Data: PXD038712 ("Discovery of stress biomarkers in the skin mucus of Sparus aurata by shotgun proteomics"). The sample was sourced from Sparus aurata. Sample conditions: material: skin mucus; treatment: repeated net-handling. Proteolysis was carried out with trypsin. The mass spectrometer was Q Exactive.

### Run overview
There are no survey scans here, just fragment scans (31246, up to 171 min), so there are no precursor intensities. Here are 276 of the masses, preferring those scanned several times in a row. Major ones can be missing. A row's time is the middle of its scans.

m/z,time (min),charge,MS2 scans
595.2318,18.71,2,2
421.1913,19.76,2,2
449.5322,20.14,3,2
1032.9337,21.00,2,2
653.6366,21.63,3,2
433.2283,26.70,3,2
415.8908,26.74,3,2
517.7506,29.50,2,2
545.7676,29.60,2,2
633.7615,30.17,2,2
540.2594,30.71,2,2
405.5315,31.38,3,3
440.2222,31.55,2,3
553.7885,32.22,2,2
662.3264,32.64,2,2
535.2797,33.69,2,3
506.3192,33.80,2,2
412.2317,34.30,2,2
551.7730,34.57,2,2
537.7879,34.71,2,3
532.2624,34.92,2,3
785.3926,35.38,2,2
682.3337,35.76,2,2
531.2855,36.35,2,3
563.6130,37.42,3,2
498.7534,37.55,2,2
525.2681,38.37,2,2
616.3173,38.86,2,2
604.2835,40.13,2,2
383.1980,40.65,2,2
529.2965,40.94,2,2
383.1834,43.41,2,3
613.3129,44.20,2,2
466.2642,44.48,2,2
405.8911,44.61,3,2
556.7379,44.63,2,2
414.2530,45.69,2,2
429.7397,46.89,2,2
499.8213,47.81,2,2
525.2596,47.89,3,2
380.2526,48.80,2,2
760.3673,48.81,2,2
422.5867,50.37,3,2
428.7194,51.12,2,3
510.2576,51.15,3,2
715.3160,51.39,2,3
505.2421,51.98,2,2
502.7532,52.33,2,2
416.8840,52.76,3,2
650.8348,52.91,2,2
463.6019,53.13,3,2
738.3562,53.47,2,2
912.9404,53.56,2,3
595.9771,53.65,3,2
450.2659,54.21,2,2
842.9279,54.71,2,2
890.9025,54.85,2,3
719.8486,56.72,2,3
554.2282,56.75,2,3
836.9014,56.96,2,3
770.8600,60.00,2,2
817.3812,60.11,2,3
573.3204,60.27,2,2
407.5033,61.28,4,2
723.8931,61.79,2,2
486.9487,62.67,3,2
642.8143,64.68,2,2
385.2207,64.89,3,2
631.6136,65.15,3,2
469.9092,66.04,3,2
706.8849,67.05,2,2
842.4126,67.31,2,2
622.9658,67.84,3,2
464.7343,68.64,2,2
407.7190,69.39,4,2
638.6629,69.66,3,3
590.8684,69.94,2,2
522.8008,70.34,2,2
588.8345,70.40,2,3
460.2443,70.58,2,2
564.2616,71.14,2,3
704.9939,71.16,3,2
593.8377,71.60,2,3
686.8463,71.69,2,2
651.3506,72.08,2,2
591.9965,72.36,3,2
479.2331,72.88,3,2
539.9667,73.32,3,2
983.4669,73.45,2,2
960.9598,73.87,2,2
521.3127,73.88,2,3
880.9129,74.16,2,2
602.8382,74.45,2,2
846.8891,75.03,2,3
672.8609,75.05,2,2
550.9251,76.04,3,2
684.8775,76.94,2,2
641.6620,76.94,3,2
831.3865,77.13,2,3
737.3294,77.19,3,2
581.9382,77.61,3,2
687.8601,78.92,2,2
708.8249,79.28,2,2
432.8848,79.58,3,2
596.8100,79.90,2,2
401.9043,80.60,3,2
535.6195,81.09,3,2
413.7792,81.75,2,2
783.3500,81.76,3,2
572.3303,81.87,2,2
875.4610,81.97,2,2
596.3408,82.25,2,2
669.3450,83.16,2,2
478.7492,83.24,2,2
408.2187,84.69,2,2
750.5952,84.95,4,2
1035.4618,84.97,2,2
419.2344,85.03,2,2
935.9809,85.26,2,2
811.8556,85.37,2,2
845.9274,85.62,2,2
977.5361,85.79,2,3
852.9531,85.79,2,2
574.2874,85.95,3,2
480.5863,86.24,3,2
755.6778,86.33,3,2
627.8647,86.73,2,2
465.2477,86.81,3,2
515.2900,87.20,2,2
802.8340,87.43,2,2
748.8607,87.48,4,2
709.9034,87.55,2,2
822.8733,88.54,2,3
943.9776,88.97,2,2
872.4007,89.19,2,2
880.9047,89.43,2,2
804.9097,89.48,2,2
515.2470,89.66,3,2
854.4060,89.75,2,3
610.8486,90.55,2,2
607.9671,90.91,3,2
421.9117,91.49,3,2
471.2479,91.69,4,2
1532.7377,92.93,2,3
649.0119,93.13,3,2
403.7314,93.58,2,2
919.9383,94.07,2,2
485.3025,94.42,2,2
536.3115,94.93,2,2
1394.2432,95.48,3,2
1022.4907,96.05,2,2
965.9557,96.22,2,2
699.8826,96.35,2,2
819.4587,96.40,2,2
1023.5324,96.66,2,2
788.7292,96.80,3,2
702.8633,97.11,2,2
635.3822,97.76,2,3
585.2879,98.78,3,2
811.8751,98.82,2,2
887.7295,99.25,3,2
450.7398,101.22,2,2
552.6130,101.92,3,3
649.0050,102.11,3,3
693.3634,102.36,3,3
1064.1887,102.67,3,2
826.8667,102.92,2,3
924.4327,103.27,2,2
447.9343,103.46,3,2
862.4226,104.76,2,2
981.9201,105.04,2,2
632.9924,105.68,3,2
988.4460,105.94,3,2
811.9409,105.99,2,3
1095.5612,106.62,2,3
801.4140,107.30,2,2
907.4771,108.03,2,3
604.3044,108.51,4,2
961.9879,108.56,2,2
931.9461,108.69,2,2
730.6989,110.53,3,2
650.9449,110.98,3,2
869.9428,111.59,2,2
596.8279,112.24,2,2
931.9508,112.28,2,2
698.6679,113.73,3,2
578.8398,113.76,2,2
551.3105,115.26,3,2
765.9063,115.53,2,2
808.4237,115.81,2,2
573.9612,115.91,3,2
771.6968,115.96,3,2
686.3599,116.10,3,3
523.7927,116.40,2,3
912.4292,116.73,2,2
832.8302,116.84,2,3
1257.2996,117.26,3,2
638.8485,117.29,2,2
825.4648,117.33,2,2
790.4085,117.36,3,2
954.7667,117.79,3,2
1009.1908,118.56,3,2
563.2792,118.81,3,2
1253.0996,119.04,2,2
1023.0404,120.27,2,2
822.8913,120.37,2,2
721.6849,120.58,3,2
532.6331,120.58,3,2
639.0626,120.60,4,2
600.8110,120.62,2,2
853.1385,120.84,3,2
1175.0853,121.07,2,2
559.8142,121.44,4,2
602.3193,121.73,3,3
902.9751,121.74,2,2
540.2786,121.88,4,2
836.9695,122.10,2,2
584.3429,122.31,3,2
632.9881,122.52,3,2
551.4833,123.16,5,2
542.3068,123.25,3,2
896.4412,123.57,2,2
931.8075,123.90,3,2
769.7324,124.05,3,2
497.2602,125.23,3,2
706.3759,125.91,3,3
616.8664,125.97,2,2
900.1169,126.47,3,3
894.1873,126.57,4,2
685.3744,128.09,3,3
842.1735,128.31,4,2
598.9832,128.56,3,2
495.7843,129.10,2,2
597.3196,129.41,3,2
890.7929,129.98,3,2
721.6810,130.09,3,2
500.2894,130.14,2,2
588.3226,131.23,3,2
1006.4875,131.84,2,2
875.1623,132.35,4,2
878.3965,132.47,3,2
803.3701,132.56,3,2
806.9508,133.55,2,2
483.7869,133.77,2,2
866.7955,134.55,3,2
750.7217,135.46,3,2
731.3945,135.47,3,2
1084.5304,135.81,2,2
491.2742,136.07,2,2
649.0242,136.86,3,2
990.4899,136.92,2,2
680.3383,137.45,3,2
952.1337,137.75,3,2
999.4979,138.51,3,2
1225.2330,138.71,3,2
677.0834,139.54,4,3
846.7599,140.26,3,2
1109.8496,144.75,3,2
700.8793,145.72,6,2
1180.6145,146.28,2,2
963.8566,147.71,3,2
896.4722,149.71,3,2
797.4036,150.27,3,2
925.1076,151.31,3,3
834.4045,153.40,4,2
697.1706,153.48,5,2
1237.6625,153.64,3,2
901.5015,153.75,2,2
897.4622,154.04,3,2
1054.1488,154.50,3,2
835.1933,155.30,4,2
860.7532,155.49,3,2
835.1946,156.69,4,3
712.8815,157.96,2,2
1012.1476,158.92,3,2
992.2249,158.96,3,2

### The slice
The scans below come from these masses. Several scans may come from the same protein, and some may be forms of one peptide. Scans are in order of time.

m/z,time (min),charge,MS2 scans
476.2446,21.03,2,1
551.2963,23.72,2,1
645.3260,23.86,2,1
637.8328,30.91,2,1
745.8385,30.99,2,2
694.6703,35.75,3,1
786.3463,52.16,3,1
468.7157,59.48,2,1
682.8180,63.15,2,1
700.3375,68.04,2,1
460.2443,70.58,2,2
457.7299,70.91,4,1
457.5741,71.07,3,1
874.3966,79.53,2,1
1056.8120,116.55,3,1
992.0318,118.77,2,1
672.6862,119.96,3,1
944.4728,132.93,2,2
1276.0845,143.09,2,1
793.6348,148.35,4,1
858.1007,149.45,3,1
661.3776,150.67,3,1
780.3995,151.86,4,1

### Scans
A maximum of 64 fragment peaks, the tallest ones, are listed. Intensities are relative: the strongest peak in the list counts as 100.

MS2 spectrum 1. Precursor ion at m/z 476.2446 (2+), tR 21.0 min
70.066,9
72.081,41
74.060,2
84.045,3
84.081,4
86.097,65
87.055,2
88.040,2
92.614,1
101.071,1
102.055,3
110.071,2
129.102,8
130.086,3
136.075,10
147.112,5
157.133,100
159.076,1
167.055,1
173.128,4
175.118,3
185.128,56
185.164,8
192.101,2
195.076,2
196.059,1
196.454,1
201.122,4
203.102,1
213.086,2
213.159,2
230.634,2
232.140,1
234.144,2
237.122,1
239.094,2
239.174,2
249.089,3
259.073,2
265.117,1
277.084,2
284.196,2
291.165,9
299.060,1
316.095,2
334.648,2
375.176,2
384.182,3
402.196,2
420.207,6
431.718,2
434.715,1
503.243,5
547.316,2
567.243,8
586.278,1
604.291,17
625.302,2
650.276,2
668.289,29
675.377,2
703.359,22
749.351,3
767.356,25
Matched peaks: y1 +K (147.11), y2 +S (234.14), y3 +G (291.17), y4 +E (420.21), y5 +M(+15.99) (567.24), y6 +T (668.29), y6^2+ (334.65), y7 +V (767.36), y7^2+ (384.18), b2 +AL (185.13), b3 +V (284.20), y1-H2O (129.10), y1-NH3 (130.09), y4-H2O (402.20), y5-CH4SO (503.24), y6-CH4SO (604.29), y6-H2O (650.28), y7-CH4SO (703.36), y7-H2O (749.35), y7-H2O^2+ (375.18), y8-H2O^2+ (431.72), a2 (157.13), int VT-CO (173.13), int LV-CO (185.16), int VT (201.12), int LV (213.16), int TM(+15.99) (249.09), int M(+15.99)E-H2O (259.07), int M(+15.99)E (277.08), immonium V (72.08), immonium T (74.06), immonium E-H2O (84.05), immonium K-NH3 (84.08), immonium L/I (86.10), immonium E (102.06)
Leading candidate: ALVTM(+15.99)EGSK
Confidence: 99%
Source protein: Fatty acid binding protein 6 (FABP6, A0A671UIH7)

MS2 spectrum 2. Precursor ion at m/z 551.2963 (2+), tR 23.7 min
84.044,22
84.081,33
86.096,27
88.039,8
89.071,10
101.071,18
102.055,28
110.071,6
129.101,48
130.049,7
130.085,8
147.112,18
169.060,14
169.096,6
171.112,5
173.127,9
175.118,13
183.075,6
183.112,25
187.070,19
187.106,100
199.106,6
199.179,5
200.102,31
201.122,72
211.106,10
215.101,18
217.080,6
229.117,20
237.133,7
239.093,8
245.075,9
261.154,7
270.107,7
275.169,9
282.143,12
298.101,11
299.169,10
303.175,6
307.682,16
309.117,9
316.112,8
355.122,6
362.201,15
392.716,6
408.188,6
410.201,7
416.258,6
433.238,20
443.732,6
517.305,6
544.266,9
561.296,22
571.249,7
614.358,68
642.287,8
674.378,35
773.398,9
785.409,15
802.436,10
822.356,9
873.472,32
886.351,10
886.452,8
Matched peaks: y1 +K (147.11), y3 +GA (275.17), y4 +S (362.20), y5 +A (433.24), y6 +Q (561.30), y7 +L (674.38), y8 +Q (802.44), y9 +A (873.47), b2 +EV (229.12), y1-H2O (129.10), y1-NH3 (130.09), y6-NH3 (544.27), y8-NH3 (785.41), y8-H2O^2+ (392.72), b2-H2O (211.11), b3-H2O (282.14), b4-H2O (410.20), a1 (102.06), a2 (201.12), int VAQ (299.17), immonium E-H2O (84.04), immonium K-NH3 (84.08), immonium L/I (86.10), immonium Q (101.07)
Leading candidate: EVAQLQASGAK
Confidence: 99%
Source protein: THUMP domain-containing protein 1 (THUMPD1, A0A671TQC2)
Probable co-eluting peptide: EGEGDPTLQR, 2+, precursor 551.26. Ions: y1 (175.12), b2 (187.07), y2 (303.18), b3 (316.11), y3 (416.26), y4 (517.31), y5 (614.36)

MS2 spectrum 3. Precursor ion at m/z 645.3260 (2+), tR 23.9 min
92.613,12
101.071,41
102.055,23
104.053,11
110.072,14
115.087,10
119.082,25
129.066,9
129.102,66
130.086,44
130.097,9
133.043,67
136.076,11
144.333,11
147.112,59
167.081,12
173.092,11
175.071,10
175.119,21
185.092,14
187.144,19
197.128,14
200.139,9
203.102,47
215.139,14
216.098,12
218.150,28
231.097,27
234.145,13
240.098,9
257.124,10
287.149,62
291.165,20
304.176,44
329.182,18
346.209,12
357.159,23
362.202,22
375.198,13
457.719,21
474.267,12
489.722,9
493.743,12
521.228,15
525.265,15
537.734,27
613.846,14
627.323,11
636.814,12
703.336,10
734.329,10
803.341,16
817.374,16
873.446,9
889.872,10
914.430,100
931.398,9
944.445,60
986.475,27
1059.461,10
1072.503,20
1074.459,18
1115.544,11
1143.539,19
Matched peaks: y1 +K (147.11), y2 +A (218.15), y3 +Q (346.21), y9 (986.48), y9^2+ (493.74), b2 +FR (304.18), b5 +PPE (627.32), b8 +TTD (944.45), b9 +Q (1072.50), b10 +A (1143.54), y1-H2O (129.10), y1-NH3 (130.09), y2-H2O (200.14), y3-NH3 (329.18), b2-NH3 (287.15), a10 (1115.54), prec-NH3^2+ (636.81), immonium Q (101.07), immonium E (102.06)
Leading candidate: FRPPETTDQAK
Confidence: 99%
Source protein: Importin 9 (IPO9, A0A671XL07)
Probable co-eluting peptide: TEQQMM(+15.99)YAGSK, 2+, precursor 645.28. Ions: b2 (231.10), y2 (234.15), y3 (291.17), y4 (362.20), y5 (525.27), y7 (803.34), y8 (931.40), y9 (1059.46)

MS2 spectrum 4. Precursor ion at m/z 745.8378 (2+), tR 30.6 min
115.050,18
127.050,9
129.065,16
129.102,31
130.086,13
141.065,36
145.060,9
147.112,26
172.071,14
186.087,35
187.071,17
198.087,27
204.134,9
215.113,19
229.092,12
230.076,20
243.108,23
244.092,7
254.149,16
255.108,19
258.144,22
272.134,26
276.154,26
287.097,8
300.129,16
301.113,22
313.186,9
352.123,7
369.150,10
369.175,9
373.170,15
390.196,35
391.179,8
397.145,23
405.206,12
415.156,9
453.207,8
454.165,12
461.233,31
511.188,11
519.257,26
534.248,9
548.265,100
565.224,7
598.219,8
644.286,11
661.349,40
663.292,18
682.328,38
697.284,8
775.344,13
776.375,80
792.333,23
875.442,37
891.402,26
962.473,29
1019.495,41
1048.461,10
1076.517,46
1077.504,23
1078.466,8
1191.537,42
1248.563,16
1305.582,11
Matched peaks: y1 +K (147.11), y2 +G (204.13), y4 +SN (405.21), y5 +E (534.25), y6 +E (663.29), y7 +E (792.33), y8 +V (891.40), b2 +EG (187.07), y1-H2O (129.10), y1-NH3 (130.09), y12-NH3^2+ (644.29), b5-H2O (453.21)
Leading candidate: EGINGEVEEESNGK
Confidence: 90%
Source protein: Protein phosphatase 1G (PPM1G, A0A671YMP4)

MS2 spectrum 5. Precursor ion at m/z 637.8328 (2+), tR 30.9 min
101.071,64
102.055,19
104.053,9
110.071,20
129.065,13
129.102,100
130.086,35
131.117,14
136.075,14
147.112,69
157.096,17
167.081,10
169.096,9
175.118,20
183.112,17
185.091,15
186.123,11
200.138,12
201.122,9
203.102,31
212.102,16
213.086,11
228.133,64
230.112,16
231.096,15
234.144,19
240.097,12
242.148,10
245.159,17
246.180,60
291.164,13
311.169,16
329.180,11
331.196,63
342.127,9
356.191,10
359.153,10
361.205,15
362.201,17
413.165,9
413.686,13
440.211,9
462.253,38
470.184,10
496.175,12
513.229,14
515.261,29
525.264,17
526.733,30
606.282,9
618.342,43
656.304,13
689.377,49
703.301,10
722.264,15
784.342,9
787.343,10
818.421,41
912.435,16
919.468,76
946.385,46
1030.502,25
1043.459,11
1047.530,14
Matched peaks: y1 +K (147.11), y2 +V (246.18), y3 +D (361.21), y4 +T (462.25), y6 +GV (618.34), y7 +A (689.38), y8 +E (818.42), y9 +T (919.47), y10 +Q (1047.53), b2 +AG (129.07), b3 +V (228.13), b4 +Q (356.19), y1-H2O (129.10), y1-NH3 (130.09), y10-NH3 (1030.50), y10-H2O^2+ (515.26), b5-NH3 (440.21), a2 (101.07), a3 (200.14), int GV (157.10), int VT-H2O (183.11), int VT (201.12), int TE-CO (203.10), int QT-H2O (212.10), int TE-H2O (213.09), int QT (230.11), int TE (231.10), int VQT-H2O (311.17), int VQT (329.18), int QTE (359.15), immonium E (102.06)
Leading candidate: AGVQTEAGVTDVK
Confidence: 99%
Source protein: Methylosome protein WDR77 (wdr77, A0A671TSP8)

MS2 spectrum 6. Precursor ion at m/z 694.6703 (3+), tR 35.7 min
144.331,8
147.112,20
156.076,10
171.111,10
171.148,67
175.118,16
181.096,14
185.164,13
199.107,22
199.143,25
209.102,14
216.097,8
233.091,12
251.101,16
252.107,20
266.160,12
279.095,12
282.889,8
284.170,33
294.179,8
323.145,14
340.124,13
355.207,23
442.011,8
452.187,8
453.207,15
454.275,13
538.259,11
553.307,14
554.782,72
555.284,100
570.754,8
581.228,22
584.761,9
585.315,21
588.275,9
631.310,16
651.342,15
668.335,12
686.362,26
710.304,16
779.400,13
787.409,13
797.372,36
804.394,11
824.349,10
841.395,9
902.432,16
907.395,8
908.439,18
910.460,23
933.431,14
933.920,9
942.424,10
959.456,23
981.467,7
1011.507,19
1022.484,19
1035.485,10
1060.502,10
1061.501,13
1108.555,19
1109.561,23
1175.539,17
Matched peaks: y1 +K (147.11), y2 +H (284.17), y3 +A (355.21), y4 +V (454.28), y5 +M (585.32), y6 +T (686.36), y7 +T (787.41), y8 +D (902.43), y9 +G (959.46), y10 +T (1060.50), y15^2+ (841.40), y17^2+ +SD (942.42), b2 +VV (199.14), b5 +SDH (538.26), b6 +L (651.34), b7 +Q (779.40), b8 +E (908.44), b9 +N (1022.48), y2-H2O (266.16), y17-NH3^2+ (933.92), a2 (171.15), int SDH (340.12), int SDHL (453.21), y10 isotope (1061.50)
Leading candidate: VVSDHLQENTGDTTMVAHK
Confidence: 99%
Source protein: Protein phosphatase 1E (PPM1E, A0A671ULI0)
Probable co-eluting peptide: YDPTIEDSYRK, 2+, precursor 693.83. Ions: b2 (279.10), y4 (553.31), y5 (668.34), y6 (797.37), y7 (910.46), y8 (1011.51), y9 (1108.56)

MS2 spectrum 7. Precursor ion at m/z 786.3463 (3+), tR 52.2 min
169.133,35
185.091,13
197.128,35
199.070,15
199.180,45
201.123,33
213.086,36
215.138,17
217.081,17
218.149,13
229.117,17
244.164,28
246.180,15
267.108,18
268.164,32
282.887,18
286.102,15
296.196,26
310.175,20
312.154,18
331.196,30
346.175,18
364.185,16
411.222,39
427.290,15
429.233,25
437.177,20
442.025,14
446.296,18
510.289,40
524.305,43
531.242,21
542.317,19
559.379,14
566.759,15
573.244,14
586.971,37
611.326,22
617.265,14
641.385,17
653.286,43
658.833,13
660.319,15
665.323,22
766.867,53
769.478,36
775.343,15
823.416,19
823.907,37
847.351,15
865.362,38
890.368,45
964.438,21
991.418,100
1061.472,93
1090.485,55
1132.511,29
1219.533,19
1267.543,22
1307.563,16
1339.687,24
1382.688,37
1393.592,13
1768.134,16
Matched peaks: y2 +PK (244.16), y3 +S (331.20), y6 +AEE (660.32), y7 +D (775.34), y8 +D (890.37), y9 +T (991.42), y10 +V (1090.49), y11 +E (1219.53), y13 +SS (1393.59), b2 +EH (267.11), b6 (653.29), b8 +PD (865.36), b9 +V (964.44), b12 +SSE (1267.54), b4-H2O (437.18), b8-H2O (847.35), int PDV (312.15)
Leading candidate: EHSTPTPDVSSEVTDDAEESPK
Confidence: 99%
Source protein: Epidermal growth factor receptor pathway substrate 15 (EPS15, A0A671VFY9)

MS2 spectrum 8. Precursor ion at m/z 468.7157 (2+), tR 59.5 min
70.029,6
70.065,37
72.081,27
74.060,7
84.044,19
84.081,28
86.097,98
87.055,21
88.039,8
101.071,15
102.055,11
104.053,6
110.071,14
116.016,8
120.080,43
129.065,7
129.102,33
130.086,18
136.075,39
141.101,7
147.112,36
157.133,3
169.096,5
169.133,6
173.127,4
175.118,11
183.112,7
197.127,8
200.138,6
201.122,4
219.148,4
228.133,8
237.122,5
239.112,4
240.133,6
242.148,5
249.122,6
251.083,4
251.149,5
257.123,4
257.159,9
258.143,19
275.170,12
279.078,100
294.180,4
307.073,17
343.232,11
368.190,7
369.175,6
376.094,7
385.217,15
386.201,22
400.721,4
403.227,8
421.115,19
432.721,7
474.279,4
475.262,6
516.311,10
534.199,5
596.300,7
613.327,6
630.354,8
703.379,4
Matched peaks: y1 +K (147.11), y2 +Q (275.17), y3 +Q (403.23), y4 +L (516.31), y5 +N (630.35), b2 +C(+39.99)Y (307.07), b3 +N (421.12), b4 +L (534.20), y1-H2O (129.10), y1-NH3 (130.09), y2-H2O (257.16), y2-NH3 (258.14), y3-H2O (385.22), y3-NH3 (386.20), y5-NH3 (613.33), a1 (116.02), a2 (279.08), int NL-CO (200.14), int NL (228.13), int LQ (242.15), int QQ (257.12), immonium Q-NH3 (84.04), immonium K-NH3 (84.08), immonium L/I (86.10), immonium N (87.06), immonium Q (101.07), immonium Y (136.08)
Leading candidate: C(+39.99)YNLQQK
Confidence: 75%
Source protein: Protein S100-A1-like (LOC115566668, A0A671W834), if the peptide is right

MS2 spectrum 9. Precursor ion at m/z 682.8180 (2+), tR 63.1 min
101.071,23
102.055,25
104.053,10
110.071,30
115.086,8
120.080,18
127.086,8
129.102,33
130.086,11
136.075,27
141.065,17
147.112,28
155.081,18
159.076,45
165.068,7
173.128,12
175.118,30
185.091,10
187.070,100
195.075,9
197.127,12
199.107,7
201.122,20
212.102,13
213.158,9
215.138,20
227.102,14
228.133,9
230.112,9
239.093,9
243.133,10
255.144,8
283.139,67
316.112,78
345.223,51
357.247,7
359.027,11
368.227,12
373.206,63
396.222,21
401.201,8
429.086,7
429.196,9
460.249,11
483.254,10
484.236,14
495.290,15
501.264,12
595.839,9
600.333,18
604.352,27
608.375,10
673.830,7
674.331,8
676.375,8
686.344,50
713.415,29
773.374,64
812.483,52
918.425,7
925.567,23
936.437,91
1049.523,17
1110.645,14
Matched peaks: y1 +R (175.12), y3 +GI (345.22), y4 +D (460.25), y6 +PE (686.34), y7 +S (773.37), y8 +Y (936.44), y9 +I (1049.52), b2 +GE (187.07), b3 +E (316.11), b4 +I (429.20), y8-H2O (918.43), a2 (159.08), a4 (401.20), int SP (185.09), int PE-CO (199.11), int EI-CO (215.14), int PE (227.10), int EI (243.13), immonium E (102.06), immonium Y (136.08)
Leading candidate: GEEIYSPEDGIR
Confidence: 99%
Source protein: Importin 9 (IPO9, A0A671XL07)
Probable co-eluting peptide: ASPGQIVIVQPEK, 2+, precursor 683.39. Ions: y1 (147.11), y3 (373.21), y4 (501.26), y5 (600.33), y6 (713.42), y7 (812.48), y8 (925.57), y10 (1110.65)

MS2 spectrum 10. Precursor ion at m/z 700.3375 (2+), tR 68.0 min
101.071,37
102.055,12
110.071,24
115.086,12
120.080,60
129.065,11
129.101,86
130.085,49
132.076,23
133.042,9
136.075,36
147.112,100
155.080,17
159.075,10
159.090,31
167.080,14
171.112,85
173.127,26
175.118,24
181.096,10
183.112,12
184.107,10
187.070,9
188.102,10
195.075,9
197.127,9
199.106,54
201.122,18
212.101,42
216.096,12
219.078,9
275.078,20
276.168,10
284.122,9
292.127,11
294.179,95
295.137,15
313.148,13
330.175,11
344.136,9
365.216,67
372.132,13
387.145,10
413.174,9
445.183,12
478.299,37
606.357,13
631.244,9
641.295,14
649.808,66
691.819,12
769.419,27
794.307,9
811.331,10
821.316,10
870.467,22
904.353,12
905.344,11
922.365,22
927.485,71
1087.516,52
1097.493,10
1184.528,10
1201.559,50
Matched peaks: y1 +K (147.11), y2 +F (294.18), y3 +A (365.22), y4 +I (478.30), y5 +Q (606.36), y6 +Y (769.42), y7 +T (870.47), y8 +G (927.49), y9 +C(+57.02) (1087.52), y10 +N (1201.56), y11^2+ +P (649.81), b2 +TP (199.11), b3 +N (313.15), b6 +C(+57.02)GT (631.24), b7 +Y (794.31), b8 +Q (922.37), y1-H2O (129.10), y1-NH3 (130.09), y2-H2O (276.17), y10-NH3 (1184.53), y11-NH3^2+ (641.30), b2-H2O (181.10), b3-H2O (295.14), b8-H2O (904.35), b8-NH3 (905.34), a2 (171.11), prec-NH3^2+ (691.82), int GT (159.08), int PN-CO (184.11), int PN (212.10), int NC(+57.02) (275.08), int YQ (292.13), int PNC(+57.02) (372.13), immonium Q (101.07), immonium F (120.08), immonium C(cam) (133.04), immonium Y (136.08)
Leading candidate: TPNC(+57.02)GTYQIAFK
Confidence: 99%
Source protein: THUMP domain-containing protein 1 (THUMPD1, A0A671TQC2)

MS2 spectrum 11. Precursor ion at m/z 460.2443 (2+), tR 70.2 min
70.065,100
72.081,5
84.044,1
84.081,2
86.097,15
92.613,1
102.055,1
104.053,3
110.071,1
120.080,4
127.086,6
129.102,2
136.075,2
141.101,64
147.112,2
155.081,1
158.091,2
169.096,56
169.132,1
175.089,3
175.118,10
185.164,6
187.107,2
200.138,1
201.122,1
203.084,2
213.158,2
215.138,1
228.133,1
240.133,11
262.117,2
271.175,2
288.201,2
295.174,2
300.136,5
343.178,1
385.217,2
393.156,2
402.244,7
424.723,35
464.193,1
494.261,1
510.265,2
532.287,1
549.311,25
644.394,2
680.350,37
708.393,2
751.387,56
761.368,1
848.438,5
Matched peaks: y1 +R (175.12), y2 +I (288.20), y3 +N (402.24), y4 +F (549.31), y5 +M (680.35), y6 +A (751.39), y7 +P (848.44), y7^2+ (424.72), b2 +AP (169.10), b3 +A (240.13), y1-NH3 (158.09), y2-NH3 (271.18), y3-NH3 (385.22), y4-NH3 (532.29), a2 (141.10), int AM-CO (175.09), int NI-CO (200.14), int AM (203.08), int NI (228.13), int FN (262.12), int PAM (300.14), int MFN (393.16), int AMFN (464.19), immonium P (70.07), immonium L/I (86.10), immonium M (104.05), immonium F (120.08)
Leading candidate: APAMFNIR
Confidence: 99%
Source protein: Small ribosomal subunit protein eS1 (RPS3A, A0A671TUS6)

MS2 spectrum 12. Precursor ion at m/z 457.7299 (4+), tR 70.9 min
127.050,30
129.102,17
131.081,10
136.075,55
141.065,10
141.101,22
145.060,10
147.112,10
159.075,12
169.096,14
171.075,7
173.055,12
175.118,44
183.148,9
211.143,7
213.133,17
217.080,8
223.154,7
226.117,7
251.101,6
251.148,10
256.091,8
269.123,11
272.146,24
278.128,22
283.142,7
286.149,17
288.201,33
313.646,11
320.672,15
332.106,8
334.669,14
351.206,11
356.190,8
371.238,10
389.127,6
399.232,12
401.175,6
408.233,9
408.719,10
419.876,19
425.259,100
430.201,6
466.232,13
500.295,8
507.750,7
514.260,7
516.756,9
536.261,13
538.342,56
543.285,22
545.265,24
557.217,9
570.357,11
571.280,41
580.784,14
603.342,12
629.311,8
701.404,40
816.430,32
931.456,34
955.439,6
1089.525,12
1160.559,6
Matched peaks: y1 +R (175.12), y2 +I (288.20), y3 +H (425.26), y3^2+ (213.13), y4 +I (538.34), y5 +Y (701.40), y5^2+ (351.21), y6 +D (816.43), y6^2+ (408.72), y7 +D (931.46), y7^2+ (466.23), y8^2+ +T (516.76), y9 +G (1089.53), y9^2+ (545.27), y10 +A (1160.56), y10^2+ (580.78), y11^2+ +P (629.31), y11^3+ (419.88), b2 +GD (173.06), b5 +ERL (571.28), b6^2+ +P (334.67), y3-NH3 (408.23), y8-H2O^2+ (507.75), y9-H2O^2+ (536.26), a2 (145.06), a5 (543.29), int GT-CO (131.08), int GT-H2O (141.07), int PA-CO (141.10), int GT (159.08), int PA (169.10), int LP-CO (183.15), int LP (211.14), int TD (217.08), int IH-CO (223.15), int PAG (226.12), int IH (251.15), int ER (286.15), int TDD (332.11), int GTDD (389.13), int ERL (399.23), int DER (401.18), int DERL (514.26), int PAGTDD (557.22), immonium Y (136.08)
Leading candidate: GDERLPAGTDDYIHIR
Confidence: 99%
Source protein: Eukaryotic translation initiation factor 1 (EIF1, A0A671XJM8)

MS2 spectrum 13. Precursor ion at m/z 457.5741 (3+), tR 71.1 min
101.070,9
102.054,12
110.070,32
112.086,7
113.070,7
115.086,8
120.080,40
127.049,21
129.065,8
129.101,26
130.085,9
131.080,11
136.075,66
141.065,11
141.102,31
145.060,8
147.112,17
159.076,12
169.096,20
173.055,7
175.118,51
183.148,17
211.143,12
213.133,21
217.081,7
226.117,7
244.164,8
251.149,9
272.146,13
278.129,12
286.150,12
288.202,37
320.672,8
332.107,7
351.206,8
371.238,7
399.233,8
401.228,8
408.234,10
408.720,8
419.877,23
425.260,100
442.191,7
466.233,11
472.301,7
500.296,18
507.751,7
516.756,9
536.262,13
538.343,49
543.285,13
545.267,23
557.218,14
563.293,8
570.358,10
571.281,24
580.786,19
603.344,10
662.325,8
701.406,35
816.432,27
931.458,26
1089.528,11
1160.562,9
Relative to scan 12, this peptide measures about 457.19 Da lighter. Shared peaks include that scan's y7, y7^2+, y8^2+, y9, y9^2+, y10, y10^2+ and y11^3+.
Matched peaks: y1 +R (175.12), y2 +I (288.20), y3 +H (425.26), y3^2+ (213.13), y4 +I (538.34), y5 +Y (701.41), y5^2+ (351.21), y6 +D (816.43), y6^2+ (408.72), y7 +D (931.46), y7^2+ (466.23), y8^2+ +T (516.76), y9 +G (1089.53), y9^2+ (545.27), y10 +A (1160.56), y10^2+ (580.79), y11^3+ +P (419.88), b2 +LP (211.14), y3-NH3 (408.23), y8-H2O^2+ (507.75), y9-H2O^2+ (536.26), a2 (183.15), int AG-CO (101.07), int AG (129.07), int GT-CO (131.08), int GT-H2O (141.07), int PA-CO (141.10), int GT (159.08), int PA (169.10), int TD (217.08), int PAG (226.12), int IH (251.15), int TDD (332.11), int PAGTD (442.19), int PAGTDD (557.22), immonium H (110.07), immonium R-NH3 (112.09), immonium Y (136.08)
Leading candidate: LPAGTDDYIHIR
Confidence: 99%
Source protein: Eukaryotic translation initiation factor 1 (EIF1, A0A671XJM8)

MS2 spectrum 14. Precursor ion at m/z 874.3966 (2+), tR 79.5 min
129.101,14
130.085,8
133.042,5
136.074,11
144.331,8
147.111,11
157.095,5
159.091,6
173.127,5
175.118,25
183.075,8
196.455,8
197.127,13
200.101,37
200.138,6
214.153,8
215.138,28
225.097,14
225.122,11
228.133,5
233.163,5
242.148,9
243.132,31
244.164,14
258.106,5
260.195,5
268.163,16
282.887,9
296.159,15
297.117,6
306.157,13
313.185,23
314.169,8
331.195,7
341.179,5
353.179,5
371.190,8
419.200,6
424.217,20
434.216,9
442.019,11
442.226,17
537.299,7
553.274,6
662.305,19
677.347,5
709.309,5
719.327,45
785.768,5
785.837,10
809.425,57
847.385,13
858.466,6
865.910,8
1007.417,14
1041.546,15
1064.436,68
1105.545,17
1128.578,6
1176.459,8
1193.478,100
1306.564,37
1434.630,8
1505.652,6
Matched peaks: y1 +R (175.12), y2 +M (306.16), y3 +Q (434.22), y5 +PM (662.31), y6 +G (719.33), y7 +Q (847.39), y8 +C(+57.02) (1007.42), y9 +G (1064.44), y10 +E (1193.48), y11 +I (1306.56), y12 +Q (1434.63), y13 +A (1505.65), b2 +EL (243.13), b3 +A (314.17), b4 +Q (442.23), y10-NH3 (1176.46), b2-H2O (225.12), b3-H2O (296.16), b4-H2O (424.22), b5-H2O (537.30), a2 (215.14), int AQ (200.10), int QI-CO (214.15), int QI (242.15), int LAQ (313.19), int QIE-H2O (353.18), int QIE (371.19), immonium C(cam) (133.04)
Leading candidate: ELAQIEGC(+57.02)QGPMQMR
Confidence: 99%
Source protein: Importin 9 (IPO9, A0A671XL07)

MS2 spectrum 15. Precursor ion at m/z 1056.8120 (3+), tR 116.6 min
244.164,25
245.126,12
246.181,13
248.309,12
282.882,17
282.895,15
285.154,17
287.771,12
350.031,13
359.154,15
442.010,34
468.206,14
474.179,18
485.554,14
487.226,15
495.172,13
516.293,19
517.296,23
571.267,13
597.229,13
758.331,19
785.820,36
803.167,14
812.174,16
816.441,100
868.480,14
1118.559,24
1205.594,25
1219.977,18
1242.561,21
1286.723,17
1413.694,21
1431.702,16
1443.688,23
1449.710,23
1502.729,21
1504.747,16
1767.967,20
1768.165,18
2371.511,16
Matched peaks: y2 +VK (246.18), y8 (816.44), y11 +SSQ (1118.56), y12 +S (1205.59), y14 +PF (1449.71), b3 +VNA (285.15), b8 (758.33), y14-H2O (1431.70), int ATGE (359.15), int PSSDLA (571.27)
Leading candidate: VNATGEADPFGSQDGGTDPFSSSQPSSDLAVK
Confidence: 60%
Source protein: Epidermal growth factor receptor pathway substrate 15 (EPS15, A0A671VFY9), if the peptide is right

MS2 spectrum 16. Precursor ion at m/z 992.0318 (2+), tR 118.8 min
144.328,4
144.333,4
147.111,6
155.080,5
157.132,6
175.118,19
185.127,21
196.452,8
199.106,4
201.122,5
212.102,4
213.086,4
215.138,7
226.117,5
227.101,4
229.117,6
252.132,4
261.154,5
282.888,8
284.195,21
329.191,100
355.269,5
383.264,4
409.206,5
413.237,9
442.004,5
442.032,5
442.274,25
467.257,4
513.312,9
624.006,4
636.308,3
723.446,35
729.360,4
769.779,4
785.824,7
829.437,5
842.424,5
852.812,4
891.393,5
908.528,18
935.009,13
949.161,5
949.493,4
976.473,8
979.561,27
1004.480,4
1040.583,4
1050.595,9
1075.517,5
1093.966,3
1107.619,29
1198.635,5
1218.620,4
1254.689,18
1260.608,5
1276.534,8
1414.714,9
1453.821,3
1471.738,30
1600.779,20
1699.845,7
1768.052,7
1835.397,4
Matched peaks: y1 +R (175.12), y3 +PG (329.19), y4 +I (442.27), y5 +A (513.31), y7 +PL (723.45), y9 +GQ (908.53), y10 +A (979.56), y11 +A (1050.60), y12 +G (1107.62), y13 +F (1254.69), y14 +C(+57.02) (1414.71), y15 +G (1471.74), y16 +E (1600.78), y17 +V (1699.85), b2 +IA (185.13), b3 +V (284.20), b4 +V (383.26), b7 +EGC(+57.02) (729.36), b10 +FGA (1004.48), b11 +A (1075.52), a2 (157.13), a4 (355.27), int PG (155.08), int VE-CO (201.12), int QP (226.12), int VE (229.12)
Leading candidate: IAVVEGC(+57.02)FGAAGQPLAIPGR
Confidence: 99%
Source protein: Pleckstrin homology domain-containing family F member 2 (PLEKHF2, A0A671VHV9)

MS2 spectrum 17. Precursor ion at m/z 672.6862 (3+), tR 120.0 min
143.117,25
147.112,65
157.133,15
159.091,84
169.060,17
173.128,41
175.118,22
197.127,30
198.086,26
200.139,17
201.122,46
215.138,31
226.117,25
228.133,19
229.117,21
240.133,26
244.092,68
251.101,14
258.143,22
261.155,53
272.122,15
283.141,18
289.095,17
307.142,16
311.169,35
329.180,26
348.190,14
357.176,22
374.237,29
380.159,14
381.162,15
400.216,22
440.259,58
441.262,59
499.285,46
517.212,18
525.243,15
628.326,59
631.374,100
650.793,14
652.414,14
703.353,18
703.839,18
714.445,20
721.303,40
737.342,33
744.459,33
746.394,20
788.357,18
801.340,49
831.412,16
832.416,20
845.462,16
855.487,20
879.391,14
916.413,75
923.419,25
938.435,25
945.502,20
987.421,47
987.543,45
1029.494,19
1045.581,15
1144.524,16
Matched peaks: y1 +K (147.11), y2 +N (261.16), y3 +I (374.24), y6 +GSI (631.37), y7 +L (744.46), y9 +DQ (987.54), b4 (400.22), b5 +V (499.29), b6 +E (628.33), b7 +C(+57.02) (788.36), b8 +Q (916.41), b9 +I (1029.49), b10 +D (1144.52), y8-NH3 (855.49), b3-H2O (283.14), int LGS-H2O (240.13), int LGS (258.14), int GDV (272.12), int QID (357.18)
Leading candidate: KGDVVEC(+57.02)QIDQLGSIINK
Confidence: 99%
Source protein: Fumarylacetoacetate hydrolase domain containing 2A (FAHD2A, A0A671U587)

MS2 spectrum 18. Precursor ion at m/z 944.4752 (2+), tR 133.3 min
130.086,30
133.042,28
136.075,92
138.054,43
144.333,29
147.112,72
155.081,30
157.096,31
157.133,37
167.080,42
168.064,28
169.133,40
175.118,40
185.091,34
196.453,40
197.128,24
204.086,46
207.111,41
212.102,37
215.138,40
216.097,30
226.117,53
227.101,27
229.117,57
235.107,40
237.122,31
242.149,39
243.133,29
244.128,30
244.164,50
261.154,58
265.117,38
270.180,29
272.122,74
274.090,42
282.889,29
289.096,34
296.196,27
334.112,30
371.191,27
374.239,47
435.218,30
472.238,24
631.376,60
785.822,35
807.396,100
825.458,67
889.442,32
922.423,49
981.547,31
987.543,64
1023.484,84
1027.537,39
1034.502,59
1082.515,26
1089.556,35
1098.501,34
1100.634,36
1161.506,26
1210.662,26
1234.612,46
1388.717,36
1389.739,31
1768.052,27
Compared with scan 17, the neutral mass is about 128.10 Da lighter. Recurring here: that scan's y1, y2, y3, y6 and y9. Shifted by that mass: that scan's b4 to 272.12 (b3 here), b5 to 371.19 (b4 here).
Matched peaks: y1 +K (147.11), y2 +N (261.15), y3 +I (374.24), y6 +GSI (631.38), y9 +DQL (987.54), y10 +I (1100.63), y12 +C(+57.02)Q (1388.72), b3 +GDV (272.12), b4 +V (371.19), y1-NH3 (130.09), y11-H2O (1210.66), a3 (244.13), immonium C(cam) (133.04)
Leading candidate: GDVVEC(+57.02)QIDQLGSIINK
Confidence: 98%
Source protein: Fumarylacetoacetate hydrolase domain containing 2A (FAHD2A, A0A671U587)

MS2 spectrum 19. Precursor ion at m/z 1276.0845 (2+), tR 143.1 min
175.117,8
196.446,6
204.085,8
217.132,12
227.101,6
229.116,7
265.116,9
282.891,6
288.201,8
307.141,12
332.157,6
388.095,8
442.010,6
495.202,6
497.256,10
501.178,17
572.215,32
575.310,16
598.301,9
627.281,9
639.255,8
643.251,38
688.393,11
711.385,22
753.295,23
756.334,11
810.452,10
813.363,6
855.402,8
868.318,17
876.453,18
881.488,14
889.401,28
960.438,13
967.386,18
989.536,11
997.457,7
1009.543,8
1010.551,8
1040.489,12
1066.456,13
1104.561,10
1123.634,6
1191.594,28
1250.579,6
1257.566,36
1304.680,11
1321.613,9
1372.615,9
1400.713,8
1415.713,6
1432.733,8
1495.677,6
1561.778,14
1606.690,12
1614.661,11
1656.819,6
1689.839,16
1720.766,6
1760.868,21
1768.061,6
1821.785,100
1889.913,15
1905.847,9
Matched peaks: y2 +C(+57.02)K (307.14), y7 (889.40), y8 +A (960.44), y11 +PAE (1257.57), y14 +FSD (1606.69), y16 +WI (1905.85), b6-H2O (627.28), b7-H2O (813.36)
Leading candidate: SWQGSVWIFSDPAEAPNEELC(+57.02)K as its M+1 isotope
Confidence: 90%
Source protein: Methylosome protein WDR77 (wdr77, A0A671TSP8)

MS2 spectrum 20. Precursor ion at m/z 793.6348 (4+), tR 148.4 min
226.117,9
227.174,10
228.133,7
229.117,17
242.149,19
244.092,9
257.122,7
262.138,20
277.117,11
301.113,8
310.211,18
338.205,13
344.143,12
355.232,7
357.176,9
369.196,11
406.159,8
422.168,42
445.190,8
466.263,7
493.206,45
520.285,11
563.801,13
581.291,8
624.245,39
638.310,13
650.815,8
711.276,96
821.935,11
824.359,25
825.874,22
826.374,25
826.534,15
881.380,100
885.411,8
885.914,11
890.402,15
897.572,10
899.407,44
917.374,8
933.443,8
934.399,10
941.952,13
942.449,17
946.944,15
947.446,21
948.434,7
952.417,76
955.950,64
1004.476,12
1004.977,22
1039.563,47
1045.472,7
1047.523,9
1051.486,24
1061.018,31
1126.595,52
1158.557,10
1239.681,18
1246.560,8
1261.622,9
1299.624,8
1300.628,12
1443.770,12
Matched peaks: y2 +DK (262.14), y3 +C(+57.02) (422.17), y4 +A (493.21), y5 +M (624.25), y6 +S (711.28), y7 +L (824.36), y8 +G (881.38), y9 +A (952.42), y10 +V (1051.49), y12 +PL (1261.62), b2 +DL (229.12), b3 +D (344.14), b4 +T (445.19), b8 (917.37), b9 +K (1045.47), b10 +L (1158.56), b14^2+ (825.87), b15^2+ +F (899.41), b16^2+ +L (955.95), b17^2+ +P (1004.48), b18^2+ +L (1061.02), y9-H2O (934.40), b15-H2O^2+ (890.40), b16-H2O^2+ (946.94), int VAG (228.13), int AGL (242.15), int FE (277.12), int PLV (310.21), int FEE (406.16), b14^2+ isotope (826.37), b16-H2O^2+ isotope (947.45), b17^2+ isotope (1004.98)
Leading candidate: DLDTNKDDKLSFEEFLPLVAGLSMAC(+57.02)DK
Confidence: 99%
Source protein: Protein S100-A1-like (LOC115566668, A0A671W834)

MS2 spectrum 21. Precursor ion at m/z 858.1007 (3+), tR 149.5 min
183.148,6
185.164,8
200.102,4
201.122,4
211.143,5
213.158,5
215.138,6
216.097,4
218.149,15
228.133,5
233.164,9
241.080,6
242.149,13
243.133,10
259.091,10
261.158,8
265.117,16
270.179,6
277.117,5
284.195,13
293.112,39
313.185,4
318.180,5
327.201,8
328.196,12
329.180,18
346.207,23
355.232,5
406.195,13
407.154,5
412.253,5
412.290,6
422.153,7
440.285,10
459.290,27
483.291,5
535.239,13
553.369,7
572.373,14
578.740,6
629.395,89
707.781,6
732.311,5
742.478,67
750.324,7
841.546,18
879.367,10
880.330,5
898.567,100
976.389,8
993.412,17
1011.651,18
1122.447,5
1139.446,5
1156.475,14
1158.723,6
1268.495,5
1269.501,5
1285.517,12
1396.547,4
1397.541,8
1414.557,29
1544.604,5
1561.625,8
Matched peaks: y2 +AK (218.15), y3 +Q (346.21), y4 +L (459.29), y5 +L (572.37), y6 +G (629.40), y7 +I (742.48), y8 +V (841.55), y9 +G (898.57), y10 +L (1011.65), y11 +F (1158.72), b2 +YE (293.11), b3 +L (406.20), b4 +E (535.24), b6 +SQ (750.32), b7 +E (879.37), b8 +N (993.41), b9 +Y (1156.48), b10 +E (1285.52), b11 +E (1414.56), b12 +F (1561.63), y2-NH3 (201.12), y3-H2O (328.20), y3-NH3 (329.18), b6-H2O (732.31), b8-NH3 (976.39), b9-NH3 (1139.45), b10-NH3 (1268.50), b11-H2O (1396.55), b11-NH3 (1397.54), b12-NH3 (1544.60), a2 (265.12), int VI-CO (185.16), int QA (200.10), int VI (213.16), int EL-CO (215.14), int SQ (216.10), int FL-CO (233.16), int EE-H2O (241.08), int LQ (242.15), int EL (243.13), int EE (259.09), int FL (261.16), int LGV (270.18), int EF (277.12), int IGL (284.20), int LQA (313.19), int FLG (318.18), int GVIG (327.20), int LLQ (355.23), int ENY (407.15), int GLLQ (412.25), int YEE (422.15), b10-NH3 isotope (1269.50)
Leading candidate: YELESQENYEEFLGVIGLLQAK
Confidence: 99%
Source protein: Fatty acid binding protein 6 (FABP6, A0A671UIH7)

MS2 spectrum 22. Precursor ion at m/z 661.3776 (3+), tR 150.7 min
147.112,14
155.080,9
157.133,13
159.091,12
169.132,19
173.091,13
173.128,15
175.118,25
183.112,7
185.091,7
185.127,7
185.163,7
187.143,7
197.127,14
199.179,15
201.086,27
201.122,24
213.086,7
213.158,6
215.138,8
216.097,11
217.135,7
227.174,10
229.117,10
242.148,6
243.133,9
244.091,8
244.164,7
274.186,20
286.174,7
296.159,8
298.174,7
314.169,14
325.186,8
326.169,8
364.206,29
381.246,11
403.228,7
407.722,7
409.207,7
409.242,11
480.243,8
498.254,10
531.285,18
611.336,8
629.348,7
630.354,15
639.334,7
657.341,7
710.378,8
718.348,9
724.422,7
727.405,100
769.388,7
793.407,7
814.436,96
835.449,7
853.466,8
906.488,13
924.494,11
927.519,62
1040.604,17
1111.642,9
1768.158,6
Matched peaks: y1 +R (175.12), y2 +V (274.19), y3 +E (403.23), y4 +Q (531.29), y5 +V (630.35), y6 +P (727.41), y6^2+ (364.21), y7 +S (814.44), y7^2+ (407.72), y8 +L (927.52), y9 +I (1040.60), y10 +A (1111.64), b2 +EA (201.09), b3 +L (314.17), b6 +IET (657.34), y6-NH3 (710.38), b3-H2O (296.16), b4-H2O (409.24), b6-H2O (639.33), b8-H2O (853.47), b9-H2O (924.49), a2 (173.09), a3 (286.17), a6 (629.35), int AL-CO (157.13), int PV-CO (169.13), int LS-CO (173.13), int LS-H2O (183.11), int SP (185.09), int AL (185.13), int TL-CO (187.14), int PV (197.13), int LI-CO (199.18), int LS (201.12), int TL (215.14), int LI (227.17), int EV (229.12), int IE (243.13), int LSP (298.17), int PVQ (325.19)
Leading candidate: EALIETLTAILSPVQEVR
Confidence: 99%
Source protein: Importin 9 (IPO9, A0A671XL07)

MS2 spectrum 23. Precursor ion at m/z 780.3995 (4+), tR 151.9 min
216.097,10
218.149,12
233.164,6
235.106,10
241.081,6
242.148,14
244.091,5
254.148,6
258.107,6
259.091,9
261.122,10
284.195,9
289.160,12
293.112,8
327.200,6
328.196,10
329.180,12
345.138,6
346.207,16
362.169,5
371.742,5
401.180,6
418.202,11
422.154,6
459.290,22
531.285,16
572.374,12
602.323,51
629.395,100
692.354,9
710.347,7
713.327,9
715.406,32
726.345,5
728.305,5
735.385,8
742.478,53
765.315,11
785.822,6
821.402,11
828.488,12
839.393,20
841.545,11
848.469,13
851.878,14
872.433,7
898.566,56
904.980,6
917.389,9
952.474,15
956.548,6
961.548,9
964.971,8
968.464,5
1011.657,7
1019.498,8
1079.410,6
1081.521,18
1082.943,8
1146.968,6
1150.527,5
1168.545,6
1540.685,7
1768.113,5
Compared with scan 21, this peptide measures about 546.29 Da heavier. The peaks in common include that scan's y3, y4, y5, y6, y7, y8, y9 and y10. Moved by the same mass: that scan's b2 to 839.39 (b7 here), b3 to 952.47 (b8 here), b4 to 1081.52 (b9 here).
Matched peaks: y2 +AK (218.15), y3 +Q (346.21), y4 +L (459.29), y5 +L (572.37), y6 +G (629.40), y7 +I (742.48), y7^2+ (371.74), y8 +V (841.55), y9 +G (898.57), y10 +L (1011.66), b2 +(+42.01)-AF (261.12), b3 +T (362.17), b6 +GKY (710.35), b7 +E (839.39), b8 +L (952.47), b9 +E (1081.52), b10 +S (1168.55), b12^2+ +QE (713.33), b14^2+ +NY (851.88), y3-H2O (328.20), y3-NH3 (329.18), b4-H2O (401.18), b10-H2O (1150.53), int SQ (216.10), int EE-H2O (241.08), int LQ (242.15), int EN (244.09), int QE (258.11), int EE (259.09), int IGL (284.20), int YE (293.11), int GVIG (327.20), int ESQ (345.14), int YEE (422.15)
Leading candidate: (+42.01)-AFTGKYELESQENYEEFLGVIGLLQAK
Confidence: 99%
Source protein: Fatty acid binding protein 6 (FABP6, A0A671UIH7)

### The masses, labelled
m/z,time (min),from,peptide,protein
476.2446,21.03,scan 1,ALVTM(+15.99)EGSK,FABP6
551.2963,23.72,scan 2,EVAQLQASGAK,THUMPD1
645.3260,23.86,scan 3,FRPPETTDQAK,IPO9
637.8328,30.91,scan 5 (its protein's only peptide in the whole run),AGVQTEAGVTDVK,wdr77 (rests on one peptide)
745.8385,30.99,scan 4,EGINGEVEEESNGK,PPM1G
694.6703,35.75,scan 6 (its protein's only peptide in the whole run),VVSDHLQENTGDTTMVAHK,PPM1E (rests on one peptide)
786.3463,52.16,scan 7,EHSTPTPDVSSEVTDDAEESPK,EPS15
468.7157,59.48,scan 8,C(+39.99)YNLQQK (uncertain),"Protein S100-A1-like (A0A671W834), if the peptide is right"
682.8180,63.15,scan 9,GEEIYSPEDGIR,IPO9
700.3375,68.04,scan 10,TPNC(+57.02)GTYQIAFK,THUMPD1
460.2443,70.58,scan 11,APAMFNIR,RPS3A
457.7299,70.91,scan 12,GDERLPAGTDDYIHIR,EIF1
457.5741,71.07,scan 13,LPAGTDDYIHIR,EIF1
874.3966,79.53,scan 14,ELAQIEGC(+57.02)QGPMQMR,IPO9
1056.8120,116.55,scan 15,VNATGEADPFGSQDGGTDPFSSSQPSSDLAVK (uncertain),"EPS15, if the peptide is right"
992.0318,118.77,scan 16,IAVVEGC(+57.02)FGAAGQPLAIPGR,PLEKHF2
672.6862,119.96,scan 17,KGDVVEC(+57.02)QIDQLGSIINK,FAHD2A
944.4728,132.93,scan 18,GDVVEC(+57.02)QIDQLGSIINK,FAHD2A
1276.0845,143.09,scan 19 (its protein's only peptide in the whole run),SWQGSVWIFSDPAEAPNEELC(+57.02)K as its M+1 isotope,wdr77 (rests on one peptide)
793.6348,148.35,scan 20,DLDTNKDDKLSFEEFLPLVAGLSMAC(+57.02)DK,Protein S100-A1-like (A0A671W834)
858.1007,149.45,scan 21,YELESQENYEEFLGVIGLLQAK,FABP6
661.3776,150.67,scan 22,EALIETLTAILSPVQEVR,IPO9
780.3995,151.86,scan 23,(+42.01)-AFTGKYELESQENYEEFLGVIGLLQAK,FABP6

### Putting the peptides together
- Scans 1, 21 and 23: 3 peptides of Fatty acid binding protein 6 (FABP6, A0A671UIH7). These scans cover residues 2-28 and 77-85 of its 125 residues.
- Scans 2 and 10: 2 peptides of THUMP domain-containing protein 1 (THUMPD1, A0A671TQC2). These scans cover residues 94-104 and 182-193 of its 321 residues.
- Scans 3, 9, 14 and 22: 4 peptides of Importin 9 (IPO9, A0A671XL07). These scans cover residues 40-57, 113-123, 654-668 and 907-918 of its 1052 residues.
- Scans 5 and 19: 2 peptides of Methylosome protein WDR77 (wdr77, A0A671TSP8). These scans cover residues 51-85 of its 329 residues.
- Scans 12 and 13: 2 peptides of Eukaryotic translation initiation factor 1 (EIF1, A0A671XJM8). These scans cover residues 19-34 of its 113 residues.
- Scans 17 and 18: 2 peptides of Fumarylacetoacetate hydrolase domain containing 2A (FAHD2A, A0A671U587). These scans cover residues 321-338 of its 340 residues.